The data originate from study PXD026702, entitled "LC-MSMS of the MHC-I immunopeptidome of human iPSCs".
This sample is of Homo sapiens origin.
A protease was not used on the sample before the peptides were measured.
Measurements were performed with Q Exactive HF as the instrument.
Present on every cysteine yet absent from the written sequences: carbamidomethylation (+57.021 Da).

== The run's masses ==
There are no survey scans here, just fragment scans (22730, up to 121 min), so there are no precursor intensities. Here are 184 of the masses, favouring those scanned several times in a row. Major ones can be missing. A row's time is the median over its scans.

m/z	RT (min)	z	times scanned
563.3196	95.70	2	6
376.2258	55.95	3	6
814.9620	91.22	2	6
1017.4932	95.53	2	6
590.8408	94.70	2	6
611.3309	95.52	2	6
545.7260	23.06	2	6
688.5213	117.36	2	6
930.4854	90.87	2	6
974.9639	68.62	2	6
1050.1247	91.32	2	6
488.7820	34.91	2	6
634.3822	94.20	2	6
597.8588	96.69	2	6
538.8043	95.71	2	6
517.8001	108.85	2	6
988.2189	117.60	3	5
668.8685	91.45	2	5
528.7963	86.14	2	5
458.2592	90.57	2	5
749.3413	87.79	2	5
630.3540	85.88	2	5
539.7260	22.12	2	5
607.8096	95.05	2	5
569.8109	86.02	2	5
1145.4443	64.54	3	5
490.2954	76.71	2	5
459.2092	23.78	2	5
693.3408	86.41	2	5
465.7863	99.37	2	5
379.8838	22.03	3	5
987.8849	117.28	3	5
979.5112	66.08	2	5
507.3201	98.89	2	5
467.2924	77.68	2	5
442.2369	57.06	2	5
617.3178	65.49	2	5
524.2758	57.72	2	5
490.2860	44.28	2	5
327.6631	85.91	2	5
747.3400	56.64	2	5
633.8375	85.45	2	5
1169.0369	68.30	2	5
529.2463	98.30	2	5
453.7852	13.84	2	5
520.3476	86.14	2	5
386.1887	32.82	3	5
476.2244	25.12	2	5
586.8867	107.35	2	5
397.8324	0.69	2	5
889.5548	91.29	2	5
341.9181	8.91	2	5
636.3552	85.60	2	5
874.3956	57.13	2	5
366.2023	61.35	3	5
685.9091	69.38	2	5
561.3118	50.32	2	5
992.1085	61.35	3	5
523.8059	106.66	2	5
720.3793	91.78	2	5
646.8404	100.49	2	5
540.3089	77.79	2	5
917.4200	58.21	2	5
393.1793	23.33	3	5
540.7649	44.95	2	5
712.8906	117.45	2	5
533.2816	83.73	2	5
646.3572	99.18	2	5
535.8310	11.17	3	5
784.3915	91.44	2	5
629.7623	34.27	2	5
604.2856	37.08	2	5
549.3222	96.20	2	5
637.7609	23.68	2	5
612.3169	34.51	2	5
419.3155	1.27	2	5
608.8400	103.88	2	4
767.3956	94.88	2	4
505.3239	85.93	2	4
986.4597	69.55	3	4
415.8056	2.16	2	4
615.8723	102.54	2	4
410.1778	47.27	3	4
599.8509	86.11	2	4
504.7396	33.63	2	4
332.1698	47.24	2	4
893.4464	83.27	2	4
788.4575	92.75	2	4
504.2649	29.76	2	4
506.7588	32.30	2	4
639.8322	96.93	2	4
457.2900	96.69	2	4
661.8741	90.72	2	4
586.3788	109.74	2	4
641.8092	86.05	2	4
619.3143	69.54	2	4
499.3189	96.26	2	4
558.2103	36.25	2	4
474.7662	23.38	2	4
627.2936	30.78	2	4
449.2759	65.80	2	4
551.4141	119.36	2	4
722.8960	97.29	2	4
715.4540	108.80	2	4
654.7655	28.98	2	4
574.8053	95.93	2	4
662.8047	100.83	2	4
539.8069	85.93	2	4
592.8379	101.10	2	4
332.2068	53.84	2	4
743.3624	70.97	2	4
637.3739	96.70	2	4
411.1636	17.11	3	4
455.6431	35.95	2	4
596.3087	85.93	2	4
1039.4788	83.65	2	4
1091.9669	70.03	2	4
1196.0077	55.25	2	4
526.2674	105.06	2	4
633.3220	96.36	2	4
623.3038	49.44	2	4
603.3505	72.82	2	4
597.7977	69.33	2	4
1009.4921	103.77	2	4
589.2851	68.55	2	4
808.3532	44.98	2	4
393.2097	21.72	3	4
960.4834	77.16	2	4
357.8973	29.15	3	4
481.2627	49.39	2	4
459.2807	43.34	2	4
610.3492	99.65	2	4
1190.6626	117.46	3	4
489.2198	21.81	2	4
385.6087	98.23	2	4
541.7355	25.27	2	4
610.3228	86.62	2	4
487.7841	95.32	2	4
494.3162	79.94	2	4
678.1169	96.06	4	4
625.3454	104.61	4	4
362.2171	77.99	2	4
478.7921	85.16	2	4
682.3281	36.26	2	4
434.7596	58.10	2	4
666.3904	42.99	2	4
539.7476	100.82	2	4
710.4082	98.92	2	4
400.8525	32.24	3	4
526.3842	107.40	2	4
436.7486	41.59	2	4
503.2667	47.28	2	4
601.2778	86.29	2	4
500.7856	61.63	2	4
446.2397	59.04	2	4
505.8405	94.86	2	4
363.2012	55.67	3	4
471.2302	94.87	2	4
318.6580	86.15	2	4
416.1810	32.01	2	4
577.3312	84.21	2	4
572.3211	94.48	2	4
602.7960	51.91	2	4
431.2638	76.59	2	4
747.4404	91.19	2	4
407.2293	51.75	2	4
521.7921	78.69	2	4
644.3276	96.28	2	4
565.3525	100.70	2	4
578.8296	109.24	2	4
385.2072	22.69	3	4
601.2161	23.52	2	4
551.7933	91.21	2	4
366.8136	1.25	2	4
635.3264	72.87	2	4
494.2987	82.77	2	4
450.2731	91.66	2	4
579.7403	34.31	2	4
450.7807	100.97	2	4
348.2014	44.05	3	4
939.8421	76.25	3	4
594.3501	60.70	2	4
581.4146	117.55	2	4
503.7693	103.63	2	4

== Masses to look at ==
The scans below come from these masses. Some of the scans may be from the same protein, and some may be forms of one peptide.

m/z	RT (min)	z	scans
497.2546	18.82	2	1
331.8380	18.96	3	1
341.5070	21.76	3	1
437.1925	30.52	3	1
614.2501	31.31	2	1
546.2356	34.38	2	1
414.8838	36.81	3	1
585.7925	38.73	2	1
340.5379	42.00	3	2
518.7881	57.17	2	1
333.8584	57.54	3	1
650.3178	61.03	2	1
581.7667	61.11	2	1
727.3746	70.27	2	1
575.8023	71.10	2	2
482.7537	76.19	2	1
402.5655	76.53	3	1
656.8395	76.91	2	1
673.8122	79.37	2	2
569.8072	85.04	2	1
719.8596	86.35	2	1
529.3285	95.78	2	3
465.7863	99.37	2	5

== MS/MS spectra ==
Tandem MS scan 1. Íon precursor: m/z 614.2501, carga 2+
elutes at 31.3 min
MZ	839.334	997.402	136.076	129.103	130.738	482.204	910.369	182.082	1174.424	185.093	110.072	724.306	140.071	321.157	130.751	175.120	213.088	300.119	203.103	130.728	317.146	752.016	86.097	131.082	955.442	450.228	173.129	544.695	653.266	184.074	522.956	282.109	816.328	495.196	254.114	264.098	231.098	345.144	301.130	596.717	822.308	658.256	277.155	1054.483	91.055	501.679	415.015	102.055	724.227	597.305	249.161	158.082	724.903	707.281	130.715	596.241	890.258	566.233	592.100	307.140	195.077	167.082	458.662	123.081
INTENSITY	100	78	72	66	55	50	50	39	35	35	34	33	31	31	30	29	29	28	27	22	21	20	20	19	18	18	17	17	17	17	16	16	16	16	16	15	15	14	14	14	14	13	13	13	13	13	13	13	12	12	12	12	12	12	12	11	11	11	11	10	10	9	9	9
Candidate sequences:
1. ETSADNQHYY (confident, 99%)
From: WD repeat-containing protein 11 (WDR11, Q9BZH6)
Annotated peaks: 102.055 a(1)+ | 110.072 imm. H | 136.076 imm. Y | 182.082 y(1)+ | 203.103 a(2)+ | 213.088 b(2)-H2O+ | 231.098 b(2)+ | 300.119 b(3)-H2O+ | 301.130 internal-HY | 345.144 y(2)+ | 482.204 y(3)+ | 495.196 internal-DNQH | 707.281 y(5)-NH3+ | 724.306 y(5)+ | 822.308 y(6)-NH3+ | 839.334 y(6)+ | 910.369 y(7)+ | 997.402 y(8)+

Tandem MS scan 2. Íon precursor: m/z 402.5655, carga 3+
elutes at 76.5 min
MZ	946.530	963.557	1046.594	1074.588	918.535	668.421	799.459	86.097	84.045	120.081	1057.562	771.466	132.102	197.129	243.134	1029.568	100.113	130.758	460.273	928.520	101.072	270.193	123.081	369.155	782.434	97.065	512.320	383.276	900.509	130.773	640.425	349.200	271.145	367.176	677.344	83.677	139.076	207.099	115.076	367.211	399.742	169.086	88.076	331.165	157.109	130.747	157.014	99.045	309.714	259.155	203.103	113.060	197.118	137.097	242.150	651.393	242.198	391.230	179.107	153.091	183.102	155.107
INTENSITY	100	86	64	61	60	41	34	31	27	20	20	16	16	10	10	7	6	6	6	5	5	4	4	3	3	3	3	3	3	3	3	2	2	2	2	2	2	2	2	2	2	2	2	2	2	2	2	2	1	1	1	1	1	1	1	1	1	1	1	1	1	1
Candidate sequences:
1. RLLERMFQL (confident, 99%)
From: Glypican-6 (GPC6, Q9Y625)
Annotated peaks: 84.045 imm. E-H2O | 86.097 imm. L/I | 101.072 imm. Q | 120.081 imm. F | 132.102 y(1)+ | 242.150 y(2)-H2O+ | 242.198 a(2)+ | 243.134 y(2)-NH3+ | 270.193 b(2)+ | 383.276 b(3)+ | 391.230 b(6)-H2O++ | 512.320 b(4)+ | 640.425 a(5)+ | 651.393 b(5)-NH3+ | 668.421 b(5)+ | 677.344 y(5)-NH3+ | 771.466 a(6)+ | 782.434 b(6)-NH3+ | 799.459 b(6)+ | 918.535 a(7)+ | 928.520 b(7)-H2O+ | 946.530 b(7)+ | 1046.594 a(8)+ | 1057.562 b(8)-NH3+ | 1074.588 b(8)+

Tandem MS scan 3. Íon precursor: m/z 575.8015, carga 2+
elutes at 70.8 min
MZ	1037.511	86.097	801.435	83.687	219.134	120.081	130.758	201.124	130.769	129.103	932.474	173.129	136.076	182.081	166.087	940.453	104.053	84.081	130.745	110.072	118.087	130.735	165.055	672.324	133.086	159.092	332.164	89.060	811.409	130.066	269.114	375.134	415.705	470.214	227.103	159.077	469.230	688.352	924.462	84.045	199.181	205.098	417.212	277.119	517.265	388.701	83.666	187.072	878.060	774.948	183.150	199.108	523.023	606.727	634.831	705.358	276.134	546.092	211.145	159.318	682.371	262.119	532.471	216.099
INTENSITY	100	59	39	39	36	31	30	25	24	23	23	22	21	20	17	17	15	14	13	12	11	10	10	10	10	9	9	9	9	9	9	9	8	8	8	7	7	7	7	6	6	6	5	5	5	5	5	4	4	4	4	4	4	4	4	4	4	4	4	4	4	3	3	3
Candidate sequences:
1. LPEELVHAGW (fairly confident, 90%)
From: mRNA (2'-O-methyladenosine-N(6)-)-methyltransferase (PCIF1, Q9H4Z3)
Annotated peaks: 84.045 imm. E-H2O | 86.097 imm. L/I | 110.072 imm. H | 159.092 imm. W | 183.150 a(2)+ | 205.098 y(1)+ | 211.145 b(2)+ | 262.119 y(2)+ | 469.230 b(4)+ | 470.214 y(4)+ | 682.371 y(6)+ | 705.358 internal-PEELVH | 811.409 y(7)+ | 940.453 y(8)+ | 1037.511 y(9)+

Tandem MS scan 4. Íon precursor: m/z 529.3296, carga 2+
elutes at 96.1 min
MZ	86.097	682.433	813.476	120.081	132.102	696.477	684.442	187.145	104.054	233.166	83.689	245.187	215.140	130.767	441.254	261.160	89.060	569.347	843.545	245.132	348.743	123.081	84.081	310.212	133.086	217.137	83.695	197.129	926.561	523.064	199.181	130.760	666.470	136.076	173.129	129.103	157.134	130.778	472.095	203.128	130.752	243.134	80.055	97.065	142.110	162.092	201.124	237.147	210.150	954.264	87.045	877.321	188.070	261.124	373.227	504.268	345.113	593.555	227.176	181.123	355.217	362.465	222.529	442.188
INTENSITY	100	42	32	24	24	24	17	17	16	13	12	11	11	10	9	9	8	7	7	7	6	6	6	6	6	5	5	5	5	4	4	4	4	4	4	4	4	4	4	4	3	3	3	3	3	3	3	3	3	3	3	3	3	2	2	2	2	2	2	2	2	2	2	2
Candidate sequences:
1. KLMPVIMII (confident, 98%)
From: Glutamine--fructose-6-phosphate aminotransferase [isomerizing] 1 (GFPT1, Q06210)
Annotated peaks: 84.081 imm. K-NH3 | 86.097 imm. L/I | 104.054 imm. M | 132.102 y(1)+ | 197.129 internal-PV | 217.137 internal-LM-CO | 227.176 y(2)-H2O+ | 245.132 internal-LM | 245.187 y(2)+ | 310.212 internal-PVI | 355.217 b(3)-H2O+ | 373.227 b(3)+ | 441.254 internal-LMPV | 569.347 b(5)+ | 682.433 b(6)+ | 813.476 b(7)+ | 926.561 b(8)+

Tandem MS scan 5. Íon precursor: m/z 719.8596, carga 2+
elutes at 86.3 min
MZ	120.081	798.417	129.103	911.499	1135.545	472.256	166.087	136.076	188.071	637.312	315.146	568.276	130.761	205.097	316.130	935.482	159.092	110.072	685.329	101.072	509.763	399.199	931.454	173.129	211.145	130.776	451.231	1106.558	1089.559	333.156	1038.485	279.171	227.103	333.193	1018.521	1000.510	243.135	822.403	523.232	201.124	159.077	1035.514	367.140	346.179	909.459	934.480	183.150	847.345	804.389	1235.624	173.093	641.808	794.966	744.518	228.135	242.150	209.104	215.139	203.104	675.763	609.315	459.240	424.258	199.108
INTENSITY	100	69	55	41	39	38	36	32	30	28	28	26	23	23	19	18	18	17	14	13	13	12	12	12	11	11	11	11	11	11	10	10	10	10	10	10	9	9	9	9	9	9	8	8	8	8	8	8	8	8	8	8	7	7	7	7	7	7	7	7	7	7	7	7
Candidate sequences:
1. HALEWPSLTAQW (confident, 99%)
From: Histone-binding protein RBBP4 (RBBP4, Q09028)
Annotated peaks: 101.072 imm. Q | 110.072 imm. H | 159.092 imm. W | 205.097 y(1)+ | 209.104 b(2)+ | 315.146 y(2)-H2O+ | 316.130 y(2)-NH3+ | 333.156 y(2)+ | 451.231 b(4)+ | 609.315 a(5)+ | 637.312 b(5)+ | 934.480 b(8)+ | 1106.558 b(10)+

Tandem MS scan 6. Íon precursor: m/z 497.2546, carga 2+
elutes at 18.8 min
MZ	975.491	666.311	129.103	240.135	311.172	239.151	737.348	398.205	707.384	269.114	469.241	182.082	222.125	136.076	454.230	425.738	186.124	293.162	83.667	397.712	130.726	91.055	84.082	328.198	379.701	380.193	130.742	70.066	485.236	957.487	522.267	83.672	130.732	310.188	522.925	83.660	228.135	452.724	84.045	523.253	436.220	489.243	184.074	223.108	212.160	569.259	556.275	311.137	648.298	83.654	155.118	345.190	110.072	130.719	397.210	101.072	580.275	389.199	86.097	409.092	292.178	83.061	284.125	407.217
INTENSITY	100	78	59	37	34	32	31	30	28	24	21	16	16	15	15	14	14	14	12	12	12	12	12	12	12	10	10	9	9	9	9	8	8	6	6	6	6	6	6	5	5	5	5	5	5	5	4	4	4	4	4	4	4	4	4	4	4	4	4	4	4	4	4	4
Candidate sequences:
1. QKAPDGKSY (confident, 99%)
From: NmrA-like family domain-containing protein 1 (NMRAL1, Q9HBL8)
Annotated peaks: 70.066 imm. P | 84.045 imm. Q-NH3 | 84.082 imm. K-NH3 | 101.072 a(1)+ | 136.076 imm. Y | 182.082 y(1)+ | 186.124 internal-GK | 239.151 b(2)-H2O+ | 240.135 b(2)-NH3+ | 269.114 y(2)+ | 284.125 internal-APD | 310.188 b(3)-H2O+ | 311.172 b(3)-NH3+ | 328.198 b(3)+ | 397.210 y(3)+ | 397.712 b(8)-H2O++ | 398.205 b(8)-NH3++ | 436.220 y(4)-H2O+ | 454.230 y(4)+ | 485.236 internal-PDGKS | 522.267 b(5)-H2O+ | 523.253 b(5)-NH3+ | 569.259 y(5)+ | 580.275 b(6)-NH3+ | 648.298 y(6)-H2O+ | 666.311 y(6)+ | 707.384 b(7)-H2O+ | 737.348 y(7)+

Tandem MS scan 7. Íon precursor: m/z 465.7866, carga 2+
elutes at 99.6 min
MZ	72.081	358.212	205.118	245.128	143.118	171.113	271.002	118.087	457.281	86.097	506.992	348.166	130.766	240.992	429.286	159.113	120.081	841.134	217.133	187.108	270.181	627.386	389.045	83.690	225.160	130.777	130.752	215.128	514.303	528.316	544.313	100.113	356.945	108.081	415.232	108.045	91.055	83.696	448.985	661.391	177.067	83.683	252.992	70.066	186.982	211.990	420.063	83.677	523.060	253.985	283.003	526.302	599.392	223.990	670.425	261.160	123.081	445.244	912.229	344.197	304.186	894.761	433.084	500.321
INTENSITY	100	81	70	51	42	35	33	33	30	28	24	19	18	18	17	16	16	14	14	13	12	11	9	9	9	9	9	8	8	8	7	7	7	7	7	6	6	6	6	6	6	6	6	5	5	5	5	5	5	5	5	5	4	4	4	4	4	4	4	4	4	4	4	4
Candidate sequences:
1. GLVPFLVSV (fairly confident, 90%)
From: Importin subunit alpha-1 (KPNA2, P52292)
Annotated peaks: 70.066 imm. P | 72.081 imm. V | 86.097 imm. L/I | 118.087 y(1)+ | 120.081 imm. F | 143.118 a(2)+ | 171.113 b(2)+ | 187.108 y(2)-H2O+ | 205.118 y(2)+ | 217.133 internal-PF-CO | 245.128 internal-PF | 261.160 internal-FL | 270.181 b(3)+ | 304.186 y(3)+ | 344.197 internal-VPF | 358.212 internal-PFL | 457.281 internal-LVPF | 514.303 b(5)+ | 544.313 internal-PFLVS | 599.392 a(6)+ | 627.386 b(6)+ | 661.391 y(6)+

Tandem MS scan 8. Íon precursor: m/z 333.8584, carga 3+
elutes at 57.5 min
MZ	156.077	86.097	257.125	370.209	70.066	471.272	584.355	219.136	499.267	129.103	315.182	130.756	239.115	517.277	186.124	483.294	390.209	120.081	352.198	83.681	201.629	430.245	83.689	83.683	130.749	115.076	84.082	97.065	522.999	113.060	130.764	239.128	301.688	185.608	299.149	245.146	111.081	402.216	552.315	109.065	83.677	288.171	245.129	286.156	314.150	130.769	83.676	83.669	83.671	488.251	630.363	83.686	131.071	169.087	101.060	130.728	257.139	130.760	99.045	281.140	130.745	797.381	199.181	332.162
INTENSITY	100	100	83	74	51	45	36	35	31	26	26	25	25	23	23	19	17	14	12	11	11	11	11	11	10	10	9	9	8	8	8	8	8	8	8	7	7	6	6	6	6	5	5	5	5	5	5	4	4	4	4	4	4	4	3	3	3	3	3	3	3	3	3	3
Candidate sequences:
1. GKFPSLLTH (confident, 99%)
From: Large ribosomal subunit protein uL1 (RPL10A, P62906)
Annotated peaks: 70.066 imm. P | 84.082 imm. K-NH3 | 86.097 imm. L/I | 120.081 imm. F | 156.077 y(1)+ | 185.608 y(3)++ | 186.124 b(2)+ | 239.115 y(2)-H2O+ | 245.129 internal-FP | 257.125 y(2)+ | 314.150 internal-FPS-H2O | 315.182 b(3)-H2O+ | 332.162 internal-FPS | 352.198 y(3)-H2O+ | 370.209 y(3)+ | 430.245 b(4)+ | 483.294 y(4)+ | 499.267 b(5)-H2O+ | 517.277 b(5)+ | 552.315 y(5)-H2O+ | 630.363 b(6)+

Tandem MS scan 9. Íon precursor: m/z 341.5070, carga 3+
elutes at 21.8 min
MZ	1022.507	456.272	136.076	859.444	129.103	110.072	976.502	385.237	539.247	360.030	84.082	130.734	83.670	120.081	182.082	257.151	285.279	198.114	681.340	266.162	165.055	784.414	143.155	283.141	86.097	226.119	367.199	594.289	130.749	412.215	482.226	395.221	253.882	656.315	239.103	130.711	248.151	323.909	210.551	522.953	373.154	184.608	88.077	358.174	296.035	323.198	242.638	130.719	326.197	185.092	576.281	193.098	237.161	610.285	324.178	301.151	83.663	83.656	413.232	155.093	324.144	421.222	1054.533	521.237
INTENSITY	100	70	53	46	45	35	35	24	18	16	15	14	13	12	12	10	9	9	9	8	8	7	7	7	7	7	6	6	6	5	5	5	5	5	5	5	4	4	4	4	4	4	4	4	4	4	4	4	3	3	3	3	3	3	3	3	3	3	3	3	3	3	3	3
Candidate sequences:
1. HKFAGDKGY (confident, 99%)
From: Protein S100-A10 (S100A10, P60903)
Annotated peaks: 84.082 imm. K-NH3 | 110.072 imm. H | 120.081 imm. F | 136.076 imm. Y | 182.082 y(1)+ | 198.114 b(3)-H2O++ | 239.103 y(2)+ | 242.638 b(4)++ | 248.151 b(2)-H2O+ | 266.162 b(2)+ | 301.151 internal-GDK | 358.174 internal-GDKG | 367.199 y(3)+ | 385.237 a(3)+ | 395.221 b(3)-H2O+ | 412.215 b(8)-H2O++ | 413.232 b(3)+ | 421.222 b(8)++ | 482.226 y(4)+ | 521.237 y(5)-H2O+ | 539.247 y(5)+ | 610.285 y(6)+ | 656.315 b(6)+ | 784.414 b(7)+ | 1022.507 p+

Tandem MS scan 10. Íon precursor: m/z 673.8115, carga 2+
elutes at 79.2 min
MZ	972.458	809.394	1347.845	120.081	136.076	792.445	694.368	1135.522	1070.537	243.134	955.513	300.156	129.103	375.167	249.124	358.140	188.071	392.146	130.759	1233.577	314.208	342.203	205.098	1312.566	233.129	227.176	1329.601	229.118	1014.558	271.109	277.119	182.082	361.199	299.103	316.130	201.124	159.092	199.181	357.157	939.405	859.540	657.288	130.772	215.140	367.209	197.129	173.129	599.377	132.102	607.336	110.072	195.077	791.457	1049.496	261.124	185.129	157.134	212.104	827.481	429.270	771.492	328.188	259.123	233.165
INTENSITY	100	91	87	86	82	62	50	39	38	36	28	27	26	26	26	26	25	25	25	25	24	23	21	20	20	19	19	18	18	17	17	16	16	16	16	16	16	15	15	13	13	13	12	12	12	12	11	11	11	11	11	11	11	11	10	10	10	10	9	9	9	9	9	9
Candidate sequences:
1. NPYYDSFVRW (confident, 99%)
From: Leucine--tRNA ligase, cytoplasmic (LARS1, Q9P2J5)
Annotated peaks: 120.081 imm. F | 136.076 imm. Y | 159.092 imm. W | 195.077 b(2)-NH3+ | 205.098 y(1)+ | 212.104 b(2)+ | 357.157 b(3)-H2O+ | 358.140 b(3)-NH3+ | 361.199 y(2)+ | 375.167 b(3)+ | 607.336 y(4)+ | 694.368 y(5)+ | 809.394 y(6)+ | 972.458 y(7)+ | 1135.522 y(8)+

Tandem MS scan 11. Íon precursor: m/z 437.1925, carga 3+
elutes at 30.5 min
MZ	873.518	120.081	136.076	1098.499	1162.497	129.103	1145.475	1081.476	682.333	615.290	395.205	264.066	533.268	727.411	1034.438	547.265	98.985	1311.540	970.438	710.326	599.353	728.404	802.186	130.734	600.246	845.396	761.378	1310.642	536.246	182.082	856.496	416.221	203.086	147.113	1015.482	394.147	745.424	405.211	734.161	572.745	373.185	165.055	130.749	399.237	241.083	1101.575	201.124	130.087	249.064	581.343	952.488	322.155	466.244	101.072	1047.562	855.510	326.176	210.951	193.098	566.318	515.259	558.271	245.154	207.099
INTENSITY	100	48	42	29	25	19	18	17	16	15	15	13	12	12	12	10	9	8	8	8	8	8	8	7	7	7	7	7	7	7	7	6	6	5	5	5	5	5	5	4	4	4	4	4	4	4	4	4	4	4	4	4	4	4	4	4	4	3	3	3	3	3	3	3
Candidate sequences:
1. FQRDYYDRM(+15.99) (confident, 98%)
From: Heterogeneous nuclear ribonucleoproteins C1/C2 (HNRNPC, P07910)
Annotated peaks: 101.072 imm. Q | 120.081 imm. F | 136.076 imm. Y | 322.155 y(2)+ | 373.185 y(3)-CH4SO+ | 536.246 y(4)-CH4SO+ | 547.265 b(4)+ | 572.745 y(8)-H2O++ | 600.246 y(4)+ | 682.333 a(5)+ | 710.326 b(5)+ | 970.438 y(7)-CH4SO+ | 1034.438 y(7)+ | 1098.499 y(8)-CH4SO+ | 1145.475 y(8)-NH3+ | 1162.497 y(8)+

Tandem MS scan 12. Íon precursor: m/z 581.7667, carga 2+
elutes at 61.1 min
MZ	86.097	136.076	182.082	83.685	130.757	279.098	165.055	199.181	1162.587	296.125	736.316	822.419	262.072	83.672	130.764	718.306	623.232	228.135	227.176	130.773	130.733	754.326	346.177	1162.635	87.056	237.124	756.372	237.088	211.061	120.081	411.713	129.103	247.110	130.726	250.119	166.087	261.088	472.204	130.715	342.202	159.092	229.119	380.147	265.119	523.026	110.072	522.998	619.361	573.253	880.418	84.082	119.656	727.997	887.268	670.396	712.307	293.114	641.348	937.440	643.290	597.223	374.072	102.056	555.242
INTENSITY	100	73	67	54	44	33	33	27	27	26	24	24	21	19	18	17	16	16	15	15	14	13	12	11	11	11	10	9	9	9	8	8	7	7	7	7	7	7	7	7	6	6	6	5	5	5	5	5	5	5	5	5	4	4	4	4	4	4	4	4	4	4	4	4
Candidate sequences:
1. YTDSSSILNY (confident, 99%)
From: Bridge-like lipid transfer protein family member 3B (BLTP3B, A0JNW5)
Annotated peaks: 86.097 imm. L/I | 87.056 imm. N | 136.076 imm. Y | 182.082 y(1)+ | 199.181 internal-IL-CO | 227.176 internal-IL | 228.135 internal-LN | 237.124 a(2)+ | 247.110 b(2)-H2O+ | 265.119 b(2)+ | 279.098 y(2)-NH3+ | 296.125 y(2)+ | 380.147 b(3)+ | 573.253 p-NH3++ | 623.232 b(6)-H2O+ | 736.316 b(7)-H2O+ | 754.326 b(7)+

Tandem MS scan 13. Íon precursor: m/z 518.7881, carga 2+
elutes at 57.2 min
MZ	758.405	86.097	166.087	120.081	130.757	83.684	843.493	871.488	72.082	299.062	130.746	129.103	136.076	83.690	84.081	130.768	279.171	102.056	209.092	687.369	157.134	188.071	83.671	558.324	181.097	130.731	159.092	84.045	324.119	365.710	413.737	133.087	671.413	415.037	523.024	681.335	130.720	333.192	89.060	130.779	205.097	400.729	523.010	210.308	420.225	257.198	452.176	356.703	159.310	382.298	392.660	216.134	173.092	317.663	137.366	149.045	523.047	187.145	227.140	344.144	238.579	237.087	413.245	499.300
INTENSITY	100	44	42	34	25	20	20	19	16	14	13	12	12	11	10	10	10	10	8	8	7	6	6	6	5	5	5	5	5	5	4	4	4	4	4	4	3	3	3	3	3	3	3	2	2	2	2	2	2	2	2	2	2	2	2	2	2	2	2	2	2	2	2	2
Candidate sequences:
1. KKSDVEAIF (confident, 99%)
From: Heterogeneous nuclear ribonucleoproteins C1/C2 (HNRNPC, P07910) (or a close relative)
Annotated peaks: 72.082 imm. V | 84.045 imm. E-H2O | 84.081 imm. K-NH3 | 86.097 imm. L/I | 102.056 imm. E | 120.081 imm. F | 166.087 y(1)+ | 216.134 internal-KS | 257.198 b(2)+ | 279.171 y(2)+ | 344.144 internal-DVE | 558.324 b(5)+ | 687.369 b(6)+ | 758.405 b(7)+ | 843.493 a(8)+ | 871.488 b(8)+

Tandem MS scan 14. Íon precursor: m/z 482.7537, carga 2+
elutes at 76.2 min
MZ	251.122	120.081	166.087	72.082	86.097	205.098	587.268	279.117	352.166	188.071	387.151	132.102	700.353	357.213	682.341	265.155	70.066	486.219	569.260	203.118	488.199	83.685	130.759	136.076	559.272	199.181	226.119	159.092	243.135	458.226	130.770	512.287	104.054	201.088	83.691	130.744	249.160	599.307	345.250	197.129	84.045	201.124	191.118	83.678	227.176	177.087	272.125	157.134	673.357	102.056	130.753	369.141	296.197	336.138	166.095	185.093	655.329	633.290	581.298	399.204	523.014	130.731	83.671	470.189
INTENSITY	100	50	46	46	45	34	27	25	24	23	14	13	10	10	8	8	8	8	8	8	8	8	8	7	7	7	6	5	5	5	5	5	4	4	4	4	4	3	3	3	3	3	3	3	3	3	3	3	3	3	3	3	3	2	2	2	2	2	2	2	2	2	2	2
Candidate sequences:
1. TPSSDVLVF (fairly confident, 85%)
From: Histone-binding protein RBBP4 (RBBP4, Q09028) (or a close relative)
Annotated peaks: 70.066 imm. P | 72.082 imm. V | 86.097 imm. L/I | 120.081 imm. F | 166.087 y(1)+ | 265.155 y(2)+ | 272.125 internal-PSS | 387.151 internal-PSSD | 470.189 b(5)-H2O+ | 486.219 internal-PSSDV | 488.199 b(5)+ | 559.272 a(6)+ | 569.260 b(6)-H2O+ | 587.268 b(6)+ | 599.307 internal-PSSDVL | 682.341 b(7)-H2O+ | 700.353 b(7)+

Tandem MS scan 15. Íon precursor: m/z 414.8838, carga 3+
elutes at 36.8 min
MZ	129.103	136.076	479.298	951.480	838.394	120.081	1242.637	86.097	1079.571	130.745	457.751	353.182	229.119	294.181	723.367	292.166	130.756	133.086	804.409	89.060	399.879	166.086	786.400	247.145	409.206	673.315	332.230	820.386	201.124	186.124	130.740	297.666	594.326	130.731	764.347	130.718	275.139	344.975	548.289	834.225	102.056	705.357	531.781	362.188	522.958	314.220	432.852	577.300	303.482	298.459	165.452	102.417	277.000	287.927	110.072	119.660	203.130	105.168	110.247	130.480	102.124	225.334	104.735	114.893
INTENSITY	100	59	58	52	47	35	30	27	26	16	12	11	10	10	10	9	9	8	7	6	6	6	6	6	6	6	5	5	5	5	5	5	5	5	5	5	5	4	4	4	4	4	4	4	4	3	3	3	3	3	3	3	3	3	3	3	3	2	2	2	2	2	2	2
Candidate sequences:
1. YKIDEDGKKF (confident, 99%)
From: Eukaryotic translation initiation factor 3 subunit G (EIF3G, O75821)
Annotated peaks: 86.097 imm. L/I | 102.056 imm. E | 120.081 imm. F | 136.076 imm. Y | 166.086 y(1)+ | 186.124 internal-GK | 201.124 internal-ID-CO | 203.130 b(3)++ | 229.119 internal-ID | 275.139 b(2)-NH3+ | 292.166 b(2)+ | 294.181 y(2)+ | 297.666 y(5)++ | 314.220 internal-GKK | 353.182 y(6)-H2O++ | 362.188 y(6)++ | 409.206 p-NH3+++ | 479.298 y(4)+ | 531.781 y(9)-NH3++ | 577.300 y(5)-NH3+ | 594.326 y(5)+ | 705.357 y(6)-H2O+ | 723.367 y(6)+ | 764.347 b(6)+ | 820.386 y(7)-H2O+ | 838.394 y(7)+ | 951.480 y(8)+ | 1079.571 y(9)+ | 1242.637 p+

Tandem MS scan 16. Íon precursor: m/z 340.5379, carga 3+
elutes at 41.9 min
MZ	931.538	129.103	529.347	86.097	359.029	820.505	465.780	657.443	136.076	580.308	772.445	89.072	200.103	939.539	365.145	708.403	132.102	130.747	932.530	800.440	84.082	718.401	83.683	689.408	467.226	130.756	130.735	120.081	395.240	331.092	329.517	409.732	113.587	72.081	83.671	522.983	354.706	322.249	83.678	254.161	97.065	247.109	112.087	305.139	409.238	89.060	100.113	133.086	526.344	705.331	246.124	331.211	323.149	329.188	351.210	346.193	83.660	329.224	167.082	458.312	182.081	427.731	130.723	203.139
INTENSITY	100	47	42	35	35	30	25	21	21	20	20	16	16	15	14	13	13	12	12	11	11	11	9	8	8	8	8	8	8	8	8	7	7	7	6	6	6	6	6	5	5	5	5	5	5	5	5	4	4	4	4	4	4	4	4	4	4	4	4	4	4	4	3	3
Candidate sequences:
1. AQYKARVAL (confident, 99%)
From: Ataxin-2 (ATXN2, Q99700)
Annotated peaks: 72.081 imm. V | 84.082 imm. K-NH3 | 86.097 imm. L/I | 112.087 imm. R-NH3 | 132.102 y(1)+ | 136.076 imm. Y | 200.103 b(2)+ | 203.139 y(2)+ | 329.224 y(6)++ | 409.238 b(7)++ | 458.312 y(4)+ | 529.347 y(5)+ | 657.443 y(6)+ | 718.401 b(6)+ | 800.440 b(7)-NH3+ | 820.505 y(7)+ | 931.538 y(8)-NH3+

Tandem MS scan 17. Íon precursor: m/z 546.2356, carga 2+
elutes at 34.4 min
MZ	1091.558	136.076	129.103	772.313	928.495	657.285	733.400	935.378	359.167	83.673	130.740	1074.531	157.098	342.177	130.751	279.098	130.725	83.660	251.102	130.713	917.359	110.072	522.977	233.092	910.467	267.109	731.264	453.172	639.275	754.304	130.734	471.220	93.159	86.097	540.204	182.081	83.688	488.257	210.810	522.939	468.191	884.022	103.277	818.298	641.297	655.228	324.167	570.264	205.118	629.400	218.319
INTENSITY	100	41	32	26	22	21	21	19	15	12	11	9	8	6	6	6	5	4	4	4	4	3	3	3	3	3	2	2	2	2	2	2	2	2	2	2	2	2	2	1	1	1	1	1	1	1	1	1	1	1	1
Candidate sequences:
1. GVYDGEEHSV (confident, 99%)
From: Melanoma-associated antigen B2 (MAGEB2, O15479)
Annotated peaks: 110.072 imm. H | 129.103 a(2)+ | 136.076 imm. Y | 157.098 b(2)+ | 205.118 y(2)+ | 324.167 y(3)-H2O+ | 342.177 y(3)+ | 453.172 internal-GEEH | 468.191 y(8)++ | 471.220 y(4)+ | 639.275 y(6)-H2O+ | 657.285 y(6)+ | 754.304 y(7)-H2O+ | 772.313 y(7)+ | 917.359 y(8)-H2O+ | 935.378 y(8)+

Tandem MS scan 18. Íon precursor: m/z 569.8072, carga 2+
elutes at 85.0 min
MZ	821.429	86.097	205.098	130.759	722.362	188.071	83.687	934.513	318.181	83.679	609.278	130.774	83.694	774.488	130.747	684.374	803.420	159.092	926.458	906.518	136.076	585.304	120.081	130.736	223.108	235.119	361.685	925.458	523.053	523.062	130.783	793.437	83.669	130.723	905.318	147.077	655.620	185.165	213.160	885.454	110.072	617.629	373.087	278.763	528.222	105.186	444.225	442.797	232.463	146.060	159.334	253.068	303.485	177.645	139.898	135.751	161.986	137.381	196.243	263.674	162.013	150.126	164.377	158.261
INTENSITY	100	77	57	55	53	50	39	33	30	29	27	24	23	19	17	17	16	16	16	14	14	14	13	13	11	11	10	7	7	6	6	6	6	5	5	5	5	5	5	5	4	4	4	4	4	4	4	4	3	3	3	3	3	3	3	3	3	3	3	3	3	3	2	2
Candidate sequences:
1. HPPNYIVLW (confident, 99%)
From: WD repeat-containing protein 11 (WDR11, Q9BZH6)
Annotated peaks: 86.097 imm. L/I | 110.072 imm. H | 136.076 imm. Y | 159.092 imm. W | 185.165 internal-IV-CO | 205.098 y(1)+ | 213.160 internal-IV | 235.119 b(2)+ | 318.181 y(2)+ | 361.685 b(6)++ | 585.304 internal-PPNYI | 609.278 b(5)+ | 684.374 internal-PPNYIV | 722.362 b(6)+ | 793.437 a(7)+ | 803.420 b(7)-H2O+ | 821.429 b(7)+ | 906.518 a(8)+ | 934.513 b(8)+

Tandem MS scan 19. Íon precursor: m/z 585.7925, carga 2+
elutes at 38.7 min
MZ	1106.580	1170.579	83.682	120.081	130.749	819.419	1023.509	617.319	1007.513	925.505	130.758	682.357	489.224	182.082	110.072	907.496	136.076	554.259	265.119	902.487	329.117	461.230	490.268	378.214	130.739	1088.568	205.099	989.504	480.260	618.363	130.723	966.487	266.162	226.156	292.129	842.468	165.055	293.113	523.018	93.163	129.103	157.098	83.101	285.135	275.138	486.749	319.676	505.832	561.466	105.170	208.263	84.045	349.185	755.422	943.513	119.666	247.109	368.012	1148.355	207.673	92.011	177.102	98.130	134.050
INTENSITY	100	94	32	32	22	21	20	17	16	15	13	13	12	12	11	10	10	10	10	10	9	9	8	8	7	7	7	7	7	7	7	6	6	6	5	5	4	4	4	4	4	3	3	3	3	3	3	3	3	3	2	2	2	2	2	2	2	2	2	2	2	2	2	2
Candidate sequences:
1. FGFHKPKM(+15.99)Y (confident, 99%)
From: SIN3-HDAC complex-associated factor (SINHCAF, Q9NP50)
Annotated peaks: 110.072 imm. H | 120.081 imm. F | 136.076 imm. Y | 177.102 a(2)+ | 182.082 y(1)+ | 205.099 b(2)+ | 265.119 y(2)-CH4SO+ | 329.117 y(2)+ | 461.230 a(4)+ | 489.224 b(4)+ | 490.268 y(4)-CH4SO+ | 617.319 b(5)+ | 618.363 y(5)-CH4SO+ | 682.357 y(5)+ | 755.422 y(6)-CH4SO+ | 819.419 y(6)+ | 842.468 b(7)+ | 902.487 y(7)-CH4SO+ | 925.505 b(8)-CH4SO+ | 966.487 y(7)+ | 989.504 b(8)+ | 1023.509 y(8)+ | 1170.579 p+

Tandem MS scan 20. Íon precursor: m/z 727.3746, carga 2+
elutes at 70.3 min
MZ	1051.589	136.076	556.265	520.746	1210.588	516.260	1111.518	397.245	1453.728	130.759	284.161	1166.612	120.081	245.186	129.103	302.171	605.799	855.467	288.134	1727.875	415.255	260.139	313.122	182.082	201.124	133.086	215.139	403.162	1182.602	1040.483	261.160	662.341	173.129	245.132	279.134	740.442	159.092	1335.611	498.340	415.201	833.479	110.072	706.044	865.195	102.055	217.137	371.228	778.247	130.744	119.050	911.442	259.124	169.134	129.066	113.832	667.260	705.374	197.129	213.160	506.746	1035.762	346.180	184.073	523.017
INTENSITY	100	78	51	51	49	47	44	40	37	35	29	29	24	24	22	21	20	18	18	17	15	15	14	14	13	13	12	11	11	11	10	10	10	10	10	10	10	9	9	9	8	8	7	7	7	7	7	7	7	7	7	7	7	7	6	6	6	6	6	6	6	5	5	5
Candidate sequences:
1. TWDPVDQNPRLL (confident, 99%)
From: Helicase MOV-10 (MOV10, Q9HCE1)
Annotated peaks: 159.092 imm. W | 245.186 y(2)+ | 260.139 a(2)+ | 288.134 b(2)+ | 403.162 b(3)+ | 498.340 y(4)+ | 740.442 y(6)+ | 855.467 y(7)+ | 1051.589 y(9)+ | 1166.612 y(10)+

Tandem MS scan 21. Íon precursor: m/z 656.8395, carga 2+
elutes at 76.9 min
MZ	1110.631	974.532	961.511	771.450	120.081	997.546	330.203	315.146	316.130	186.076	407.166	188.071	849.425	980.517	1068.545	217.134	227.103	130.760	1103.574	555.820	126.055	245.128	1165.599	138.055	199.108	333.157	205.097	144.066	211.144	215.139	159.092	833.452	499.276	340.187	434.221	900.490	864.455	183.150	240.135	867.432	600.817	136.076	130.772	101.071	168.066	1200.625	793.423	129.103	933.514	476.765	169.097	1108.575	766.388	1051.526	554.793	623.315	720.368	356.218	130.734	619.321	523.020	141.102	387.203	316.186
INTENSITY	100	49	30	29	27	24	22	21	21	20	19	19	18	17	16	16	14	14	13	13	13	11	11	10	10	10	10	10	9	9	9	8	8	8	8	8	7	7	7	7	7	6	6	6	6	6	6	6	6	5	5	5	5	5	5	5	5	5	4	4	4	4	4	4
Candidate sequences:
1. FPAAIEHTIQW (confident, 99%)
From: Ubiquitin-like modifier-activating enzyme 6 (UBA6, A0AVT1)
Annotated peaks: 101.071 imm. Q | 120.081 imm. F | 159.092 imm. W | 205.097 y(1)+ | 217.134 a(2)+ | 240.135 internal-PAA | 245.128 b(2)+ | 315.146 y(2)-H2O+ | 316.130 y(2)-NH3+ | 333.157 y(2)+ | 387.203 b(4)+ | 434.221 b(8)++ | 554.793 b(10)++ | 619.321 internal-PAAIEH | 766.388 b(7)+ | 849.425 b(8)-H2O+ | 867.432 b(8)+ | 980.517 b(9)+ | 1051.526 y(9)-NH3+ | 1068.545 y(9)+ | 1108.575 b(10)+ | 1165.599 y(10)+

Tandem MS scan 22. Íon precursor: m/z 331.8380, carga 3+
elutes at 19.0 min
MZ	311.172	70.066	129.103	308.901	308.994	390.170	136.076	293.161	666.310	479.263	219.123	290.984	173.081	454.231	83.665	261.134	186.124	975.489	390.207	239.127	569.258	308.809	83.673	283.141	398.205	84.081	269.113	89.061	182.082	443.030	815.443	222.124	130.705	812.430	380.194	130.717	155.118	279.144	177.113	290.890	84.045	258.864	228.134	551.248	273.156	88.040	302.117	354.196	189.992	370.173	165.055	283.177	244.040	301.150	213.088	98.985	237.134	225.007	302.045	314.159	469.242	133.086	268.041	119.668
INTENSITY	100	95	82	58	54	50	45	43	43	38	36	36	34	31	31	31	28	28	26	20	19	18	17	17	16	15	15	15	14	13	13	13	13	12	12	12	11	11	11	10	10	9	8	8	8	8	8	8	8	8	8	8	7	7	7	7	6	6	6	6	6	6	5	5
Same neutral mass as scan 6, in a different charge state and at about the same time. Recurring here: scan 6's y(1)+, y(2)+, y(4)+, y(5)+ and y(6)+.
Candidate sequences:
1. QKAPDGKSY (confident, 99%)
From: NmrA-like family domain-containing protein 1 (NMRAL1, Q9HBL8)
Annotated peaks: 70.066 imm. P | 84.045 imm. Q-NH3 | 84.081 imm. K-NH3 | 88.040 imm. D | 136.076 imm. Y | 182.082 y(1)+ | 269.113 y(2)+ | 273.156 internal-GKS | 301.150 internal-DGK | 311.172 b(3)-NH3+ | 354.196 b(7)-H2O++ | 398.205 b(8)-NH3++ | 454.231 y(4)+ | 551.248 y(5)-H2O+ | 569.258 y(5)+ | 666.310 y(6)+ | 812.430 b(8)+

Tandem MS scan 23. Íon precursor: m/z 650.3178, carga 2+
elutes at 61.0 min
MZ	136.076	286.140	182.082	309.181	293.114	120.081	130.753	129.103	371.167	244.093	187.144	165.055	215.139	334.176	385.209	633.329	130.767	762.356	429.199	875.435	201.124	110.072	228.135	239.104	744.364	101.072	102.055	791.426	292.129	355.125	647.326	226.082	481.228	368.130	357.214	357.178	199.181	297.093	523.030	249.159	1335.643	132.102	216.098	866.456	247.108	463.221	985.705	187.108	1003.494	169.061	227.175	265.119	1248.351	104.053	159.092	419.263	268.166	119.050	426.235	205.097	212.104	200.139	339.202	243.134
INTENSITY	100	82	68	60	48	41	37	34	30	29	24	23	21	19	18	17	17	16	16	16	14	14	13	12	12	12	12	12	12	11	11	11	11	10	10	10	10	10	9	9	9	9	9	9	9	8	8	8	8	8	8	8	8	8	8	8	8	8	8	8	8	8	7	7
Candidate sequences: no reliable match

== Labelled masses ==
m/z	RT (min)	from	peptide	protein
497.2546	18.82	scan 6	QKAPDGKSY	NMRAL1
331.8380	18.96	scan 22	QKAPDGKSY	NMRAL1
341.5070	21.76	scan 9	HKFAGDKGY	S100A10
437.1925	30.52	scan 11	FQRDYYDRM(+15.99)	HNRNPC
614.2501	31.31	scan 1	ETSADNQHYY	WDR11
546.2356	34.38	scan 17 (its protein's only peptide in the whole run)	GVYDGEEHSV	MAGEB2 (rests on one peptide)
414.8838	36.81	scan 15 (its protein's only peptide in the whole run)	YKIDEDGKKF	EIF3G (rests on one peptide)
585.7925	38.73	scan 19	FGFHKPKM(+15.99)Y	SINHCAF
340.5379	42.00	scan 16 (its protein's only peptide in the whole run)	AQYKARVAL	ATXN2 (rests on one peptide)
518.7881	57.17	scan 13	KKSDVEAIF	HNRNPC (or a close relative)
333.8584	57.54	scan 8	GKFPSLLTH	RPL10A
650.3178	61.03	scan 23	unlabelled	-
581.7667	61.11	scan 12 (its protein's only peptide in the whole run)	YTDSSSILNY	BLTP3B (rests on one peptide)
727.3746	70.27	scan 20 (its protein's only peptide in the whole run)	TWDPVDQNPRLL	MOV10 (rests on one peptide)
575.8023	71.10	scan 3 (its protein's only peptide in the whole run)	LPEELVHAGW	PCIF1 (rests on one peptide)
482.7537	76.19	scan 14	TPSSDVLVF	RBBP4 (or a close relative)
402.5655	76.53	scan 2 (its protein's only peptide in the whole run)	RLLERMFQL	GPC6 (rests on one peptide)
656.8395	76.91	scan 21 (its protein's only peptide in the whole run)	FPAAIEHTIQW	UBA6 (rests on one peptide)
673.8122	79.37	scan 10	NPYYDSFVRW	LARS1
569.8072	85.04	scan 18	HPPNYIVLW	WDR11
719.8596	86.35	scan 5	HALEWPSLTAQW	RBBP4
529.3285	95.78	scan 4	KLMPVIMII	GFPT1
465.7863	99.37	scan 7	GLVPFLVSV	KPNA2

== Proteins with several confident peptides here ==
- Scans 1 and 18: 2 peptides of WD repeat-containing protein 11 (WDR11, Q9BZH6). These scans cover residues 136-144 and 1019-1028 of its 1224 residues.
- Scans 5 and 14: 2 peptides of Histone-binding protein RBBP4 (RBBP4, Q09028). These scans cover residues 38-49 and 144-152 of its 425 residues. 1 of the peptides could also come from a close relative.
- Scans 11 and 13: 2 peptides of Heterogeneous nuclear ribonucleoproteins C1/C2 (HNRNPC, P07910). These scans cover residues 29-37 and 128-136 of its 306 residues. 1 of the peptides could also come from a close relative.